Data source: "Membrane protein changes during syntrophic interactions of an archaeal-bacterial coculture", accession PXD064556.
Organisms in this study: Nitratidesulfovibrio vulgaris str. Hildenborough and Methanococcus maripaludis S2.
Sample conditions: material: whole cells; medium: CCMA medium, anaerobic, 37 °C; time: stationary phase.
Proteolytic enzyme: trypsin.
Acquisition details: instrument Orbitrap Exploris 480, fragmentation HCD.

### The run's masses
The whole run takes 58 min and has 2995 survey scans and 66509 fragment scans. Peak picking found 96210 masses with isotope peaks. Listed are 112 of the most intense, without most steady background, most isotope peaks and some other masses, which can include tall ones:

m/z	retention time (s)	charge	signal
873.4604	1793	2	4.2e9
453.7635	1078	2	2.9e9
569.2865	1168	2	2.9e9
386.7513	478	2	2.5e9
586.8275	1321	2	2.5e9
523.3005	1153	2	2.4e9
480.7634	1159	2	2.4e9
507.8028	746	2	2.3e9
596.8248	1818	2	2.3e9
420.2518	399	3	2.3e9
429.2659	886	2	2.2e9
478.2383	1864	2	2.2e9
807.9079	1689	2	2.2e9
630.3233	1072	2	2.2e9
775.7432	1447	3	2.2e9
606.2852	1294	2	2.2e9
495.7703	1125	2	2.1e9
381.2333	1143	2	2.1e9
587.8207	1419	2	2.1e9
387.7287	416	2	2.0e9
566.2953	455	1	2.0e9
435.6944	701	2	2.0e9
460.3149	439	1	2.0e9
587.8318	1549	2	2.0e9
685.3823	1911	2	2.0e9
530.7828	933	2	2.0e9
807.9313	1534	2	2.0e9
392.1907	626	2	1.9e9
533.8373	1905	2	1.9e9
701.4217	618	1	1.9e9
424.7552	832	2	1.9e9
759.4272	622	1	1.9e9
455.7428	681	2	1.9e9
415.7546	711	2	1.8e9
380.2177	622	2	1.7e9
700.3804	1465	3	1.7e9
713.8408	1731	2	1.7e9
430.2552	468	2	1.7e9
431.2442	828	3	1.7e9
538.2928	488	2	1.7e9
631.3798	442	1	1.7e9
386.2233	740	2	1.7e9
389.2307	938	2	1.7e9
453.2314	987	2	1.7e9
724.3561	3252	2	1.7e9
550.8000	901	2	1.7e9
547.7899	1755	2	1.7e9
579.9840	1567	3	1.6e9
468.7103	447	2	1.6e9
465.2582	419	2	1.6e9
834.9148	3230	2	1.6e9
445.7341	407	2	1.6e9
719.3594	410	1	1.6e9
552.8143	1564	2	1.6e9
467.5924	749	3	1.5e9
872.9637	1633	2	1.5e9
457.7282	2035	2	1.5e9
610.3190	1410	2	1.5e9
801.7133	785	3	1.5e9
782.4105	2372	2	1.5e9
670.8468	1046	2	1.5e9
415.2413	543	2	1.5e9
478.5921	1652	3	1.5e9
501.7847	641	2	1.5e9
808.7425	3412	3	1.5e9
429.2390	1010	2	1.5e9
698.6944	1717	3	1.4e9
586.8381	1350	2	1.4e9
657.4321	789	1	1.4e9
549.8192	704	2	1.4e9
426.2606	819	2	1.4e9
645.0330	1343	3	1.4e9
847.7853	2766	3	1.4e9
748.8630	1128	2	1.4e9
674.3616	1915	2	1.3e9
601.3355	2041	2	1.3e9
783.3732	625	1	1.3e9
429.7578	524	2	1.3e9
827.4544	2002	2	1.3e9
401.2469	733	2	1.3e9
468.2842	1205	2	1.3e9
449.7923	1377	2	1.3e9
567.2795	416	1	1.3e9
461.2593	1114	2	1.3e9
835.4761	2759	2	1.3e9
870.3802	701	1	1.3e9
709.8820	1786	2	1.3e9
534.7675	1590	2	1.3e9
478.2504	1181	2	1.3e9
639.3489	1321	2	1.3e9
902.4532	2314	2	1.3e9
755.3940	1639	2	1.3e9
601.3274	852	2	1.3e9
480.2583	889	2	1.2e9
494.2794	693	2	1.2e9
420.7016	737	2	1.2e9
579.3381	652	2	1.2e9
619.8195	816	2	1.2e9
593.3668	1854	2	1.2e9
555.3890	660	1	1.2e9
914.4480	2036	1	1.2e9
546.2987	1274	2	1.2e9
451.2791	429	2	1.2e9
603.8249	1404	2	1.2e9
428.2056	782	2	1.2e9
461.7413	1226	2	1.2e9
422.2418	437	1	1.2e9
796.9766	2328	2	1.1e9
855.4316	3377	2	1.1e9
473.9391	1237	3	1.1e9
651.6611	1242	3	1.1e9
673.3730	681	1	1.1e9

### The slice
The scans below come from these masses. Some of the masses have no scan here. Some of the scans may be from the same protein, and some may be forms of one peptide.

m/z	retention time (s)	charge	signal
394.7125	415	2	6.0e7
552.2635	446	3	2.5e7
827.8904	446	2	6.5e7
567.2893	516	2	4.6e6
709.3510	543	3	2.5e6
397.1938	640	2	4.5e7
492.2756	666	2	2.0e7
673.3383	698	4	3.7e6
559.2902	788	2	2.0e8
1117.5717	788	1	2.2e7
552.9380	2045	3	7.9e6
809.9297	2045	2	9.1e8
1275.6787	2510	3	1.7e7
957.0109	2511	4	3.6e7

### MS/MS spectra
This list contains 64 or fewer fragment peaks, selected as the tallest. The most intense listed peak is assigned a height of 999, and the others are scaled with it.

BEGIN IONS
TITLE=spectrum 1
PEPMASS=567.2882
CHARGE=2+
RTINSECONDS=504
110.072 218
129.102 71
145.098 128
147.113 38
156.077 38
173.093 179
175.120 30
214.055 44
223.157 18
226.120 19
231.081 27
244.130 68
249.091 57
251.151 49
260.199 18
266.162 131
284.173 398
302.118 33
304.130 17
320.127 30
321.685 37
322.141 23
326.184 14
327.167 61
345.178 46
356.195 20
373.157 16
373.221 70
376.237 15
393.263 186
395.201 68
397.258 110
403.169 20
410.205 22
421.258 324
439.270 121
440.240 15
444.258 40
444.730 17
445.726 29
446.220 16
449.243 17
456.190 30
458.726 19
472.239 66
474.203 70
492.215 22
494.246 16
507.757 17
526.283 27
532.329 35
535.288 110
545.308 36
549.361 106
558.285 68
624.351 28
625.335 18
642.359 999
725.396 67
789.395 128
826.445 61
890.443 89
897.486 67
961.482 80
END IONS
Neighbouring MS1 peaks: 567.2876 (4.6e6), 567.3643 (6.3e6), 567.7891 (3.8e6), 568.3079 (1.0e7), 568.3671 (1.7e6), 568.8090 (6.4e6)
Top hit: TAATM[Oxidation]PTAPTR
Chance of being right: 99%
Also possible: n/a
Identified fragments:
145.098  a2
173.093  b2
175.120  y1
226.120  b3-H2O
231.081  TM[Oxidation]-H2O internal
244.130  b3
249.091  TM[Oxidation] internal
302.118  ATM[Oxidation]-H2O internal
320.127  ATM[Oxidation] internal
321.685  y6++
327.167  b4-H2O
345.178  b4
356.195  y3-NH3
373.221  y3
395.201  y7++
444.258  y4
445.726  y8++
472.239  y9-H2O++
474.203  b5-H2O
492.215  b5
507.757  y10-H2O++
535.288  p-CH4SO++
545.308  y5
558.285  p-H2O++
624.351  y6-H2O
625.335  y6-NH3
642.359  y6
725.396  y7-CH4SO
789.395  y7
826.445  y8-CH4SO
890.443  y8
897.486  y9-CH4SO
961.482  y9

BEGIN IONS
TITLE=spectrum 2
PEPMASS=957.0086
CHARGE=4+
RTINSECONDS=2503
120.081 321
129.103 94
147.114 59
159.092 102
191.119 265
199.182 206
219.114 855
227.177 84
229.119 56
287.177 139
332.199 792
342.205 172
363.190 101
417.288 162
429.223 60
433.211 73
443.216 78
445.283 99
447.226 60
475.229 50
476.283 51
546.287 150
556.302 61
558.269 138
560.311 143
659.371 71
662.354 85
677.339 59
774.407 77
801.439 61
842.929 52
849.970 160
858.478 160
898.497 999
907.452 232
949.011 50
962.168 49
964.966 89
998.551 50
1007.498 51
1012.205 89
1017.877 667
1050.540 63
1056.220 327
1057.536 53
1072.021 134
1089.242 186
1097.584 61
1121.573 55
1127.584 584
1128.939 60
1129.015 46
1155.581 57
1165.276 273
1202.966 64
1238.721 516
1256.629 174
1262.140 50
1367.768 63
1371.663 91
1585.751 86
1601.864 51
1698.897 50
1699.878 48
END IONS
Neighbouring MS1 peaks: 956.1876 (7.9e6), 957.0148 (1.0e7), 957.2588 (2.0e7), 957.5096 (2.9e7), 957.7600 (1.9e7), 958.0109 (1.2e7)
Top hit: FALIDVDPATGSVTGRNDVTPPPHEPGLLPVWLSEK
Chance of being right: 90%
Also possible: n/a
Identified fragments:
120.081  imm(F)
129.103  y1-H2O
147.114  y1
159.092  imm(W)
191.119  a2
199.182  LI-CO internal
219.114  b2
227.177  LI internal
229.119  ID internal
332.199  b3
342.205  LID internal
363.190  y3
417.288  a4
429.223  TGRN internal
443.216  IDVD internal
445.283  b4
558.269  PPPHE internal
560.311  b5
662.354  y5
774.407  b7
801.439  y14++
849.970  y15++
858.478  y7
898.497  y16++
949.011  y17++
998.551  y18++
1017.877  y29+++
1056.220  y30+++
1089.242  y31+++
1127.584  y32+++
1165.276  y33+++
1202.966  y34+++
1238.721  y11
1367.768  y12
1601.864  y14

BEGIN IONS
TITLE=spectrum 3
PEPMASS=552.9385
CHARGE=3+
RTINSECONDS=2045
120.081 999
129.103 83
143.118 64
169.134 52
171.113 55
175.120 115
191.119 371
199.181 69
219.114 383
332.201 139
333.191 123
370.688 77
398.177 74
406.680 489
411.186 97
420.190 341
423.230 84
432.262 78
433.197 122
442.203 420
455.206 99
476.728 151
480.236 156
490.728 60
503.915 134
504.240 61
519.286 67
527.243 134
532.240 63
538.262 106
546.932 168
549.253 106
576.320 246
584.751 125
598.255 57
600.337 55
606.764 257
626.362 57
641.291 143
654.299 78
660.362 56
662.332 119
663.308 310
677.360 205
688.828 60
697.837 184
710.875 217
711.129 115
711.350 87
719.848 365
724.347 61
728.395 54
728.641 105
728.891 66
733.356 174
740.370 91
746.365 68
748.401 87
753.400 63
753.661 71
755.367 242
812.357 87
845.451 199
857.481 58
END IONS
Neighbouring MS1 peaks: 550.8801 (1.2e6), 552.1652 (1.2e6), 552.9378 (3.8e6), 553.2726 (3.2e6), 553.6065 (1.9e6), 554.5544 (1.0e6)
Compared with scan 2, the neutral mass is about 2168.21 Da lighter. Shared peaks include that scan's b2 and b3. Shifted by that mass, divided by the ion's charge: scan 2's y34+++ to 480.236 (y14+++ here).
Top hit: FALIDVDPATGSVTGR, carrying a calcium ion in place of two protons (+37.947 Da) at an undetermined site
Chance of being right: 90%
Also possible: n/a
Identified fragments:
120.081  imm(F)
175.120  y1
191.119  a2
219.114  b2
332.201  b3
333.191  y3
423.230  y9++
432.262  y4
480.236  y14+++
503.915  y15+++
519.286  y5
546.932  p-H2O+++
549.253  y11++
576.320  y6
598.255  y12-NH3++
606.764  y12++
654.299  y13-H2O++
663.308  y13++
677.360  y7
719.848  y14++
746.365  y15-H2O++
748.401  y8
755.367  y15++
812.357  b7
845.451  y9

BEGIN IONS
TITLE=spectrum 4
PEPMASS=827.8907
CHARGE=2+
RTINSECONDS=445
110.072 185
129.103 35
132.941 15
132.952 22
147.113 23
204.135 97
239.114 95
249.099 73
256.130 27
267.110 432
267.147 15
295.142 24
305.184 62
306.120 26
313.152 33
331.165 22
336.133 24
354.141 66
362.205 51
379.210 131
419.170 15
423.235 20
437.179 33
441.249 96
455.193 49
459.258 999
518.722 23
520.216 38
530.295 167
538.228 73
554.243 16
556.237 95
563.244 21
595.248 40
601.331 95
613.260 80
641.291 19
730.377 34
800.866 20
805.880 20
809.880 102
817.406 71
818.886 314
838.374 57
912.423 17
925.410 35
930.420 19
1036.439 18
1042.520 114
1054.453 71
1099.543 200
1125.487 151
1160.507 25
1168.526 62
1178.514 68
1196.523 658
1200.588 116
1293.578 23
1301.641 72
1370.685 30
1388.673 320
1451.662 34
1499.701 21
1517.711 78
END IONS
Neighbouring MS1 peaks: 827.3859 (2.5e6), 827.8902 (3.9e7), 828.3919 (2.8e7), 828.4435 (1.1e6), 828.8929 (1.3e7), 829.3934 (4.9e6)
Top hit: HESTTGPQSEAAPGTGK
Chance of being right: 99%
Also possible: n/a
Identified fragments:
110.072  imm(H)
129.103  y1-H2O
147.113  y1
204.135  y2
239.114  a2
249.099  b2-H2O
256.130  TGP internal
267.110  b2
295.142  PQS-H2O internal
305.184  y3
313.152  PQS internal
336.133  b3-H2O
354.141  b3
362.205  y4
437.179  b4-H2O
441.249  y5-H2O
455.193  b4
459.258  y5
518.722  b10-H2O++
530.295  y6
538.228  b5-H2O
554.243  b11-H2O++
556.237  b5
563.244  b11++
595.248  b6-H2O
601.331  y7
613.260  b6
730.377  y8
817.406  y9
818.886  p-H2O++
838.374  b8
925.410  b9
1036.439  b10-H2O
1042.520  y11
1054.453  b10
1099.543  y12
1125.487  b11
1168.526  a12
1178.514  b12-H2O
1196.523  b12
1200.588  y13
1293.578  b13
1301.641  y14
1388.673  y15
1499.701  y16-H2O
1517.711  y16

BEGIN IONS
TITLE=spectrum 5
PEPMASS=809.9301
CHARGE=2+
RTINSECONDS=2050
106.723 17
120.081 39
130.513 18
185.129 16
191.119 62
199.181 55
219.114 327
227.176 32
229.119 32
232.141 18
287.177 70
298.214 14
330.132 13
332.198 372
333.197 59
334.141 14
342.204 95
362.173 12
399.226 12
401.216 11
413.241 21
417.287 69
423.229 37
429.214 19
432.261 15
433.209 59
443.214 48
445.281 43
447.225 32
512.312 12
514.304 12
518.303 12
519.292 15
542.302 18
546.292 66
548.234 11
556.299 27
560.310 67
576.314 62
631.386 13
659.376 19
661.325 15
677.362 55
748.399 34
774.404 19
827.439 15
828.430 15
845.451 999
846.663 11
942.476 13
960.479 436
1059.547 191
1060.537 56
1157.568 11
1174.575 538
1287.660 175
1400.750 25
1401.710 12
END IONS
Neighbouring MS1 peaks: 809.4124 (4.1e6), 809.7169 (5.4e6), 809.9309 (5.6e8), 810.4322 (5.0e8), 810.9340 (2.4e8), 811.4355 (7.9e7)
Compared with scan 3, the neutral mass is about 37.95 Da lighter. The peaks in common include that scan's b3, y4, y5, y6, y7, y8, y9 and y9++. Moved by the same mass: scan 3's b7 to 774.404.
Top hit: FALIDVDPATGSVTGR
Chance of being right: 99%
Also possible: n/a
Identified fragments:
120.081  imm(F)
185.129  AL internal
191.119  a2
199.181  LI-CO internal
219.114  b2
227.176  LI internal
229.119  ID internal
232.141  y2
298.214  ALI internal
330.132  DVD internal
332.198  b3
342.204  LID internal
413.241  ALID internal
417.287  a4
423.229  y9++
432.261  y4
443.214  IDVD internal
445.281  b4
519.292  y5
542.302  b5-H2O
560.310  b5
576.314  y6
631.386  a6
659.376  b6
677.362  y7
748.399  y8
774.404  b7
827.439  y9-H2O
828.430  y9-NH3
845.451  y9
960.479  y10
1059.547  y11
1174.575  y12
1287.660  y13
1400.750  y14

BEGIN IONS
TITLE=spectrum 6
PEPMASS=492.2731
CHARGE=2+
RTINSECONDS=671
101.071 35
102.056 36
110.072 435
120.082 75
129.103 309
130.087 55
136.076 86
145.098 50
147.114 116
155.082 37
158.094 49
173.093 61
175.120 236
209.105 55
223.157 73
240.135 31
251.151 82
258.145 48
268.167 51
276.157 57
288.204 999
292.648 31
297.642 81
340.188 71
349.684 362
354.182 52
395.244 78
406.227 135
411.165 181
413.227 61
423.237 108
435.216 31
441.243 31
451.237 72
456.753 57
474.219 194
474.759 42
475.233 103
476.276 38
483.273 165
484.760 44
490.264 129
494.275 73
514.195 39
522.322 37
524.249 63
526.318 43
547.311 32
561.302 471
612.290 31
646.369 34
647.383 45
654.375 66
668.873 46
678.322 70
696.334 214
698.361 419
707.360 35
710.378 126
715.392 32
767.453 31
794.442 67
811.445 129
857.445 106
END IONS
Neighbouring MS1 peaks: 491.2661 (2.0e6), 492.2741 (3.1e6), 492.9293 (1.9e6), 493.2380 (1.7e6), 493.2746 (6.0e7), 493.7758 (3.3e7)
Top hit: ATLHASDIR
Chance of being right: 99%
Also possible: n/a
Identified fragments:
110.072  imm(H)
145.098  a2
155.082  b2-H2O
158.094  y1-NH3
173.093  b2
175.120  y1
209.105  HA internal
223.157  LH-CO internal
251.151  LH internal
268.167  b3-H2O
288.204  y2
349.684  y6++
395.244  a4
406.227  y7++
411.165  HASD internal
423.237  b4
456.753  y8++
490.264  y4
494.275  b5
561.302  y5
678.322  b7-H2O
696.334  b7
698.361  y6
811.445  y7

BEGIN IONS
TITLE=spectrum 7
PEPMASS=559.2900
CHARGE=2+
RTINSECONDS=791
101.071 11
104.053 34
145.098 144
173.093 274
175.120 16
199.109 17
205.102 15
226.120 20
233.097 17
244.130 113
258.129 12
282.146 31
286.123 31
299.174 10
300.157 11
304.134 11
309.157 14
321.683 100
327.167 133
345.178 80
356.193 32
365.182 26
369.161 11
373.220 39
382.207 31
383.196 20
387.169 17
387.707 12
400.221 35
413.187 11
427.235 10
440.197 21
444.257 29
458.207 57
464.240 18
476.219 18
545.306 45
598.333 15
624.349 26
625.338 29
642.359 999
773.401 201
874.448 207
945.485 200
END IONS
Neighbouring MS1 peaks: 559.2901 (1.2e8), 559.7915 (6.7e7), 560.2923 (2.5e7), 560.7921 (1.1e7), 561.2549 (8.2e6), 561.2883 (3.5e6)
Compared with scan 1, the neutral mass is about 16.00 Da lighter. Recurring here: scan 1's b3, b4, y1, y3, y4, y5, y6 and y6++. Moved by the same mass: that scan's b5 to 476.219, y7 to 773.401, y8 to 874.448, y9 to 945.485.
Top hit: TAATMPTAPTR
Chance of being right: 99%
Also possible: n/a
Identified fragments:
104.053  imm(M)
145.098  a2
173.093  b2
175.120  y1
199.109  PT internal
205.102  TM-CO internal
226.120  b3-H2O
233.097  TM internal
244.130  b3
286.123  ATM-H2O internal
304.134  ATM internal
321.683  y6++
327.167  b4-H2O
345.178  b4
356.193  y3-NH3
373.220  y3
427.235  y4-NH3
444.257  y4
458.207  b5-H2O
464.240  y9-H2O++
476.219  b5
545.306  y5
624.349  y6-H2O
625.338  y6-NH3
642.359  y6
773.401  y7
874.448  y8
945.485  y9

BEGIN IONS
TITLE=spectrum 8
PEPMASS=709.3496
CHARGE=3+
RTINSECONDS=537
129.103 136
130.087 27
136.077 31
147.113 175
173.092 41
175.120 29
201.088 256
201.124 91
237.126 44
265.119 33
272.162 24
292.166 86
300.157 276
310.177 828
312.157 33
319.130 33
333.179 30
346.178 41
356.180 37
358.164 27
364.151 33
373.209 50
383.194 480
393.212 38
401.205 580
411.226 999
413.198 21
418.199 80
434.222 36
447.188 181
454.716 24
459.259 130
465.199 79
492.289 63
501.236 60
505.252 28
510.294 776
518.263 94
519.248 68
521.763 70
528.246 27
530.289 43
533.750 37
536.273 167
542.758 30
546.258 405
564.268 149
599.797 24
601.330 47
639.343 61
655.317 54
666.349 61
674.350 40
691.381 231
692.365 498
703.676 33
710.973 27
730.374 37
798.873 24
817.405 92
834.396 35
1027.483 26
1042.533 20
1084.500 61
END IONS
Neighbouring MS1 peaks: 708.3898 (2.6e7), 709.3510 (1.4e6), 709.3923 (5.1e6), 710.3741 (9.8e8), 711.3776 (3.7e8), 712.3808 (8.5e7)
Relative to scan 4, this peptide measures about 471.26 Da heavier. Recurring here: scan 4's y1, y5, y6, y7, y8, y9 and y11. Moved by the same mass, divided by the ion's charge: that scan's b5 to 1027.483 (b9 here), b6 to 1084.500 (b10 here), b11++ to 798.873 (b15++ here).
Top hit: SDIRHESTTGPQSEAAPGTGK
Chance of being right: 90%
Also possible: n/a
Identified fragments:
129.103  y1-H2O
130.087  y1-NH3
147.113  y1
173.092  y4-NH3++
292.166  y7-H2O++
413.198  b7++
454.716  b8-H2O++
459.259  y5
521.763  y11++
530.289  y6
533.750  b10-H2O++
542.758  b10++
601.330  y7
655.317  b12++
703.676  p-NH3+++
730.374  y8
798.873  b15++
817.405  y9
834.396  b16++
1027.483  b9
1042.533  y11
1084.500  b10

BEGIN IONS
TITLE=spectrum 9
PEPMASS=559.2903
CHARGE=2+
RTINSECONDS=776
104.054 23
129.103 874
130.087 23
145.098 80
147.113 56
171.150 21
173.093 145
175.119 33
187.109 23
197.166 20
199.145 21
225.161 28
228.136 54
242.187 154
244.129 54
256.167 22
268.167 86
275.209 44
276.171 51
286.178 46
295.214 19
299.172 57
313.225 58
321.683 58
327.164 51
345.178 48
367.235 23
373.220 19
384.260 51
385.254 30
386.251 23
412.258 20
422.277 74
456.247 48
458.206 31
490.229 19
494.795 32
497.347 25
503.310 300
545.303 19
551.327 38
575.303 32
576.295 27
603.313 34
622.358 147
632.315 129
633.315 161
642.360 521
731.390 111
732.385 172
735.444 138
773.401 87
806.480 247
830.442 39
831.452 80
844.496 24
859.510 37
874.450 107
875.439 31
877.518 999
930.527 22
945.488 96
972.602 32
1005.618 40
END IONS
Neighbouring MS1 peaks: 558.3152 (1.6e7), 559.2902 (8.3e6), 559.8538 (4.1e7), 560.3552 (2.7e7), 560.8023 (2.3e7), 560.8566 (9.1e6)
Same precursor as scan 7 and at about the same time. Shared peaks include scan 7's y1, y3, y5, y6, y6++, y7, y8 and y9.
Top hit: TAATMPTAPTR
Chance of being right: 99%
Also possible: n/a
Identified fragments:
104.054  imm(M)
145.098  a2
173.093  b2
175.119  y1
244.129  b3
276.171  y2
321.683  y6++
327.164  b4-H2O
345.178  b4
373.220  y3
458.206  b5-H2O
545.303  y5
642.360  y6
773.401  y7
874.450  y8
945.488  y9
Probable co-eluting peptide: LKAAIAEFKK (2+), giving y1 147.113, b2 242.187, y2 275.209, b3 313.225, b4 384.260, y3 422.277, b5 497.347, y5 622.358, y6 735.444, y7 806.480, b8 844.496, y8 877.518, y9 1005.618

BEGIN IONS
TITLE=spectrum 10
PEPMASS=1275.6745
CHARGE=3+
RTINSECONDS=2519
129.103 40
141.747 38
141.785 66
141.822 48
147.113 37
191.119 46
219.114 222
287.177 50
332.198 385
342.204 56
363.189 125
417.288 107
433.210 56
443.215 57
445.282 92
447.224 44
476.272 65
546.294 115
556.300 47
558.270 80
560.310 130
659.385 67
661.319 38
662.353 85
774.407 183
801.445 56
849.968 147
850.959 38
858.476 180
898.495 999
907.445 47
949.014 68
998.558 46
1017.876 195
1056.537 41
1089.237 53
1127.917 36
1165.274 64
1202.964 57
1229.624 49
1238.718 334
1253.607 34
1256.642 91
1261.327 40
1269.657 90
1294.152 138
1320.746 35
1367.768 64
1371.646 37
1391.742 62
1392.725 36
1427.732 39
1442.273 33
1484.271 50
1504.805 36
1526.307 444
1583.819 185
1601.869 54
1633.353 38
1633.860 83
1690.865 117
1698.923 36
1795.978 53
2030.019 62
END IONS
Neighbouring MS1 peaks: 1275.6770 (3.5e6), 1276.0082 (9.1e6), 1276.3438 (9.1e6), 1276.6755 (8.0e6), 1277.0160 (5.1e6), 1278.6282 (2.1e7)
Same neutral mass as scan 2, at another charge and at about the same time. The peaks in common include that scan's y14, y14++, y15++, y16++, y17++, y18++, y33+++ and y34+++.
Top hit: FALIDVDPATGSVTGRNDVTPPPHEPGLLPVWLSEK
Chance of being right: 99%
Also possible: n/a
Identified fragments:
129.103  y1-H2O
147.113  y1
191.119  a2
219.114  b2
332.198  b3
342.204  LID internal
363.189  y3
417.288  a4
443.215  IDVD internal
445.282  b4
476.272  y4
558.270  PPPHE internal
560.310  b5
659.385  b6
662.353  y5
774.407  b7
801.445  y14++
849.968  y15++
858.476  y7
898.495  y16++
949.014  y17++
998.558  y18++
1165.274  y33+++
1202.964  y34+++
1229.624  b24++
1238.718  y11
1269.657  p-H2O+++
1294.152  b25++
1367.768  y12
1391.742  y26++
1427.732  b28++
1442.273  y27++
1484.271  b29++
1504.805  y13
1526.307  y29++
1583.819  y30++
1601.869  y14
1633.353  y31++
1633.860  y31++ isotope
1690.865  y32++
1698.923  y15
1795.978  y16
2030.019  b20

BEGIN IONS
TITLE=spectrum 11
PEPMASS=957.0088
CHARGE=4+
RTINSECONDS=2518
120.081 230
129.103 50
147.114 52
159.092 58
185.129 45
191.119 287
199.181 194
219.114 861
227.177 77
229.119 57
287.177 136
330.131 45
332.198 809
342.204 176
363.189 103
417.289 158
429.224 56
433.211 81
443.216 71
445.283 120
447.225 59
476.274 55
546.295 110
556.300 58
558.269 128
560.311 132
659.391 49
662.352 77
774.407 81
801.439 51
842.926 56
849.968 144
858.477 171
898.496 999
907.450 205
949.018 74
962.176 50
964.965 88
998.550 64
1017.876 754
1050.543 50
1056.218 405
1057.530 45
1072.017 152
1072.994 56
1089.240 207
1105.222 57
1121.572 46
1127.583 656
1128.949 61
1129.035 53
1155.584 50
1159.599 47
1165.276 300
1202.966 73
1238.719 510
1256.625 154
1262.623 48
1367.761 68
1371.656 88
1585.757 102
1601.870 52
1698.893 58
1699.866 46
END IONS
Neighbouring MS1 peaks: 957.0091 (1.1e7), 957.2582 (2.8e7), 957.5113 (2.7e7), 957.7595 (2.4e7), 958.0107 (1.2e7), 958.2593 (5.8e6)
Same precursor as scan 2 and at about the same time. The peaks in common include that scan's y17++, y18++, y29+++, y30+++, y31+++, y32+++, y33+++ and y34+++.
Top hit: FALIDVDPATGSVTGRNDVTPPPHEPGLLPVWLSEK
Chance of being right: 99%
Also possible: n/a
Identified fragments:
120.081  imm(F)
129.103  y1-H2O
147.114  y1
159.092  imm(W)
185.129  AL internal
191.119  a2
199.181  LI-CO internal
219.114  b2
227.177  LI internal
229.119  ID internal
330.131  DVD internal
332.198  b3
342.204  LID internal
363.189  y3
417.289  a4
429.224  TGRN internal
443.216  IDVD internal
445.283  b4
476.274  y4
558.269  PPPHE internal
560.311  b5
662.352  y5
774.407  b7
801.439  y14++
849.968  y15++
858.477  y7
898.496  y16++
949.018  y17++
998.550  y18++
1017.876  y29+++
1056.218  y30+++
1089.240  y31+++
1127.583  y32+++
1165.276  y33+++
1202.966  y34+++
1238.719  y11
1367.761  y12
1601.870  y14

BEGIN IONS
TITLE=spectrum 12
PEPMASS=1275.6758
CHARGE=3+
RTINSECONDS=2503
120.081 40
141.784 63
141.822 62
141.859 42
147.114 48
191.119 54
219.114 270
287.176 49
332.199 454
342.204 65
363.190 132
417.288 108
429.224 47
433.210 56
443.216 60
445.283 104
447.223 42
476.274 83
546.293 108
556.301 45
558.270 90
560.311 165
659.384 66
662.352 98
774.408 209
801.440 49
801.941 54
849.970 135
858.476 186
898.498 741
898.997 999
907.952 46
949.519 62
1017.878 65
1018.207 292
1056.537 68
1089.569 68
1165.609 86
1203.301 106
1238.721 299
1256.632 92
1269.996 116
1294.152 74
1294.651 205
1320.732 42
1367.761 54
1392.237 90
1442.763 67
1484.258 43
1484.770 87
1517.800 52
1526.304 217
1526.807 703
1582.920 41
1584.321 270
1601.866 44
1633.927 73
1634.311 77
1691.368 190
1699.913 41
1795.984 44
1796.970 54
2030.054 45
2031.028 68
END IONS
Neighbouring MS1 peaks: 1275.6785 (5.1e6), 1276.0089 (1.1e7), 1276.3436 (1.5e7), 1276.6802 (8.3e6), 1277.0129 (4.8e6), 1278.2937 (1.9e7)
The same neutral mass as scan 2, at another charge and at about the same time. Recurring here: scan 2's y5, y7, y11, y12, y14, y14++, y15++ and y16++.
Top hit: FALIDVDPATGSVTGRNDVTPPPHEPGLLPVWLSEK
Chance of being right: 90%
Also possible: n/a
Identified fragments:
120.081  imm(F)
147.114  y1
191.119  a2
219.114  b2
332.199  b3
342.204  LID internal
363.190  y3
417.288  a4
429.224  TGRN internal
443.216  IDVD internal
445.283  b4
476.274  y4
558.270  PPPHE internal
560.311  b5
659.384  b6
662.352  y5
774.408  b7
801.440  y14++
801.941  y14++ isotope
849.970  y15++
858.476  y7
898.498  y16++
898.997  y16++ isotope
1238.721  y11
1269.996  p-NH3+++
1294.152  b25++
1294.651  b25++ isotope
1367.761  y12
1517.800  y29-NH3++
1526.304  y29++
1526.807  y29++ isotope
1601.866  y14
1795.984  y16

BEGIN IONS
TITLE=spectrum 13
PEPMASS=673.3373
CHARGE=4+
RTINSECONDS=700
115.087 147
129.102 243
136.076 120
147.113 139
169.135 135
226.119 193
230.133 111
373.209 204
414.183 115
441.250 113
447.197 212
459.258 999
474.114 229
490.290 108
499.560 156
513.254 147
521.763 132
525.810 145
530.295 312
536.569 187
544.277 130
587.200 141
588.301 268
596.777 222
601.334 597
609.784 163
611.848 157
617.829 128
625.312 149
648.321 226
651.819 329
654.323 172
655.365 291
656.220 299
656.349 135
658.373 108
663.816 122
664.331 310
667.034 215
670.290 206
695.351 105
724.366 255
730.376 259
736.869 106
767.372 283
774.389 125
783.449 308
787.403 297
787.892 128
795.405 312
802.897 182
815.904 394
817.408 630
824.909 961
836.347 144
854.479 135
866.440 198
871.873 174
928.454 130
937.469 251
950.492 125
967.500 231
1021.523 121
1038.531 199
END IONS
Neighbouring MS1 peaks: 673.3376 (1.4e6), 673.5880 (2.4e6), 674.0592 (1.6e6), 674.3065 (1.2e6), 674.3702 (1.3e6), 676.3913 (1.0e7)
Against scan 8, this peptide measures about 564.29 Da heavier. The peaks in common include scan 8's y1, y5, y6, y7, y8, y9 and y11++. Moved by the same mass, divided by the ion's charge: scan 8's b7++ to 695.351 (b13++ here), b10++ to 824.909 (b16++ here), b12++ to 937.469 (b18++ here).
Top hit: AATLHASDIRHESTTGPQSEAAPGTGK
Chance of being right: 90%
Also possible: n/a
Identified fragments:
115.087  a2
129.102  y1-H2O
147.113  y1
226.119  b3-H2O
230.133  y5++
441.250  y5-H2O
459.258  y5
513.254  y11-NH3++
521.763  y11++
530.295  y6
601.334  y7
625.312  b18+++
654.323  b19+++
695.351  b13++
730.376  y8
736.869  b14-H2O++
767.372  b8
787.892  b15-NH3++
815.904  b16-H2O++
817.408  y9
824.909  b16++
937.469  b18++

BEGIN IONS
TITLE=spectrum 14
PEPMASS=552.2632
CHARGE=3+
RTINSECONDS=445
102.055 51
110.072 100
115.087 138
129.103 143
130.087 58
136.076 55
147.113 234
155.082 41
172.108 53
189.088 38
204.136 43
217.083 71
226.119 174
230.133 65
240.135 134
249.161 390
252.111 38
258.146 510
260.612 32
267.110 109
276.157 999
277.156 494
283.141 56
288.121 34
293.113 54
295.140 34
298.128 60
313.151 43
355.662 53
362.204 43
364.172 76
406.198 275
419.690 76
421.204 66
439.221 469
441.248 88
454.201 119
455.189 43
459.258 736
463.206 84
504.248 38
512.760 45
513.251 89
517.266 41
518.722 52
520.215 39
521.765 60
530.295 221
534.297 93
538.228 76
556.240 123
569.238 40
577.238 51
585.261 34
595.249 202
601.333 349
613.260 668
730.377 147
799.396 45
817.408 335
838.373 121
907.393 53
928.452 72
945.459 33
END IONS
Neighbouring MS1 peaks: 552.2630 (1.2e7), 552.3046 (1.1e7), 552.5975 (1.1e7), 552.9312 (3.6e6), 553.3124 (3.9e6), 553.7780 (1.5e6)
Same neutral mass as scan 4, at another charge and at about the same time. The peaks in common include scan 4's y1, y2, y4, y5, y6, y7, y8 and y9.
Top hit: HESTTGPQSEAAPGTGK
Chance of being right: 99%
Also possible: n/a
Identified fragments:
102.055  imm(E)
110.072  imm(H)
129.103  y1-H2O
130.087  y1-NH3
147.113  y1
155.082  GP internal
189.088  ST internal
204.136  y2
217.083  ES internal
226.119  PQ internal
230.133  y5++
240.135  AAP internal
267.110  b2
283.141  GPQ internal
288.121  SEA internal
295.140  PQS-H2O internal
298.128  b6-H2O++
313.151  PQS internal
355.662  b7++
362.204  y4
419.690  b8++
441.248  y5-H2O
454.201  b9-H2O++
455.189  b4
459.258  y5
463.206  b9++
512.760  y11-H2O++
513.251  y11-NH3++
518.722  b10-H2O++
521.765  y11++
530.295  y6
538.228  b5-H2O
556.240  b5
585.261  a6
595.249  b6-H2O
601.333  y7
613.260  b6
730.377  y8
799.396  y9-H2O
817.408  y9
838.373  b8
907.393  b9-H2O
945.459  y10

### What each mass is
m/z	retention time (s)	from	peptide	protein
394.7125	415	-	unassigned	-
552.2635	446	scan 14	HESTTGPQSEAAPGTGK	Iron-sulfur cluster carrier protein (Q72A88)
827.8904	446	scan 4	HESTTGPQSEAAPGTGK	Iron-sulfur cluster carrier protein (Q72A88)
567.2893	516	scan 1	TAATM[Oxidation]PTAPTR	Iron-sulfur cluster carrier protein (Q72A88)
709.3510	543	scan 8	SDIRHESTTGPQSEAAPGTGK	Iron-sulfur cluster carrier protein (Q72A88)
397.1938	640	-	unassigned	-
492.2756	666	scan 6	ATLHASDIR	Iron-sulfur cluster carrier protein (Q72A88)
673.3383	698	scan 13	AATLHASDIRHESTTGPQSEAAPGTGK	Iron-sulfur cluster carrier protein (Q72A88)
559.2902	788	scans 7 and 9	TAATMPTAPTR	Iron-sulfur cluster carrier protein (Q72A88)
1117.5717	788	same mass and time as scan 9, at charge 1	TAATMPTAPTR	Iron-sulfur cluster carrier protein (Q72A88)
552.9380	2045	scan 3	FALIDVDPATGSVTGR and a calcium ion in place of two protons (+37.947 Da), position not fixed by the fragments	Iron-sulfur cluster carrier protein (Q72A88)
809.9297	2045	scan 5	FALIDVDPATGSVTGR	Iron-sulfur cluster carrier protein (Q72A88)
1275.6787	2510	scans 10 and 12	FALIDVDPATGSVTGRNDVTPPPHEPGLLPVWLSEK	Iron-sulfur cluster carrier protein (Q72A88)
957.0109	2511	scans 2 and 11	FALIDVDPATGSVTGRNDVTPPPHEPGLLPVWLSEK	Iron-sulfur cluster carrier protein (Q72A88)

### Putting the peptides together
- Scans 1, 2, 3, 4, 5, 6, 7, 8, 9, 10, 11, 12, 13 and 14: 7 peptides of Iron-sulfur cluster carrier protein (DVU_2109, Q72A88, Nitratidesulfovibrio vulgaris). These scans cover residues 320-357 and 397-432 of its 487 residues.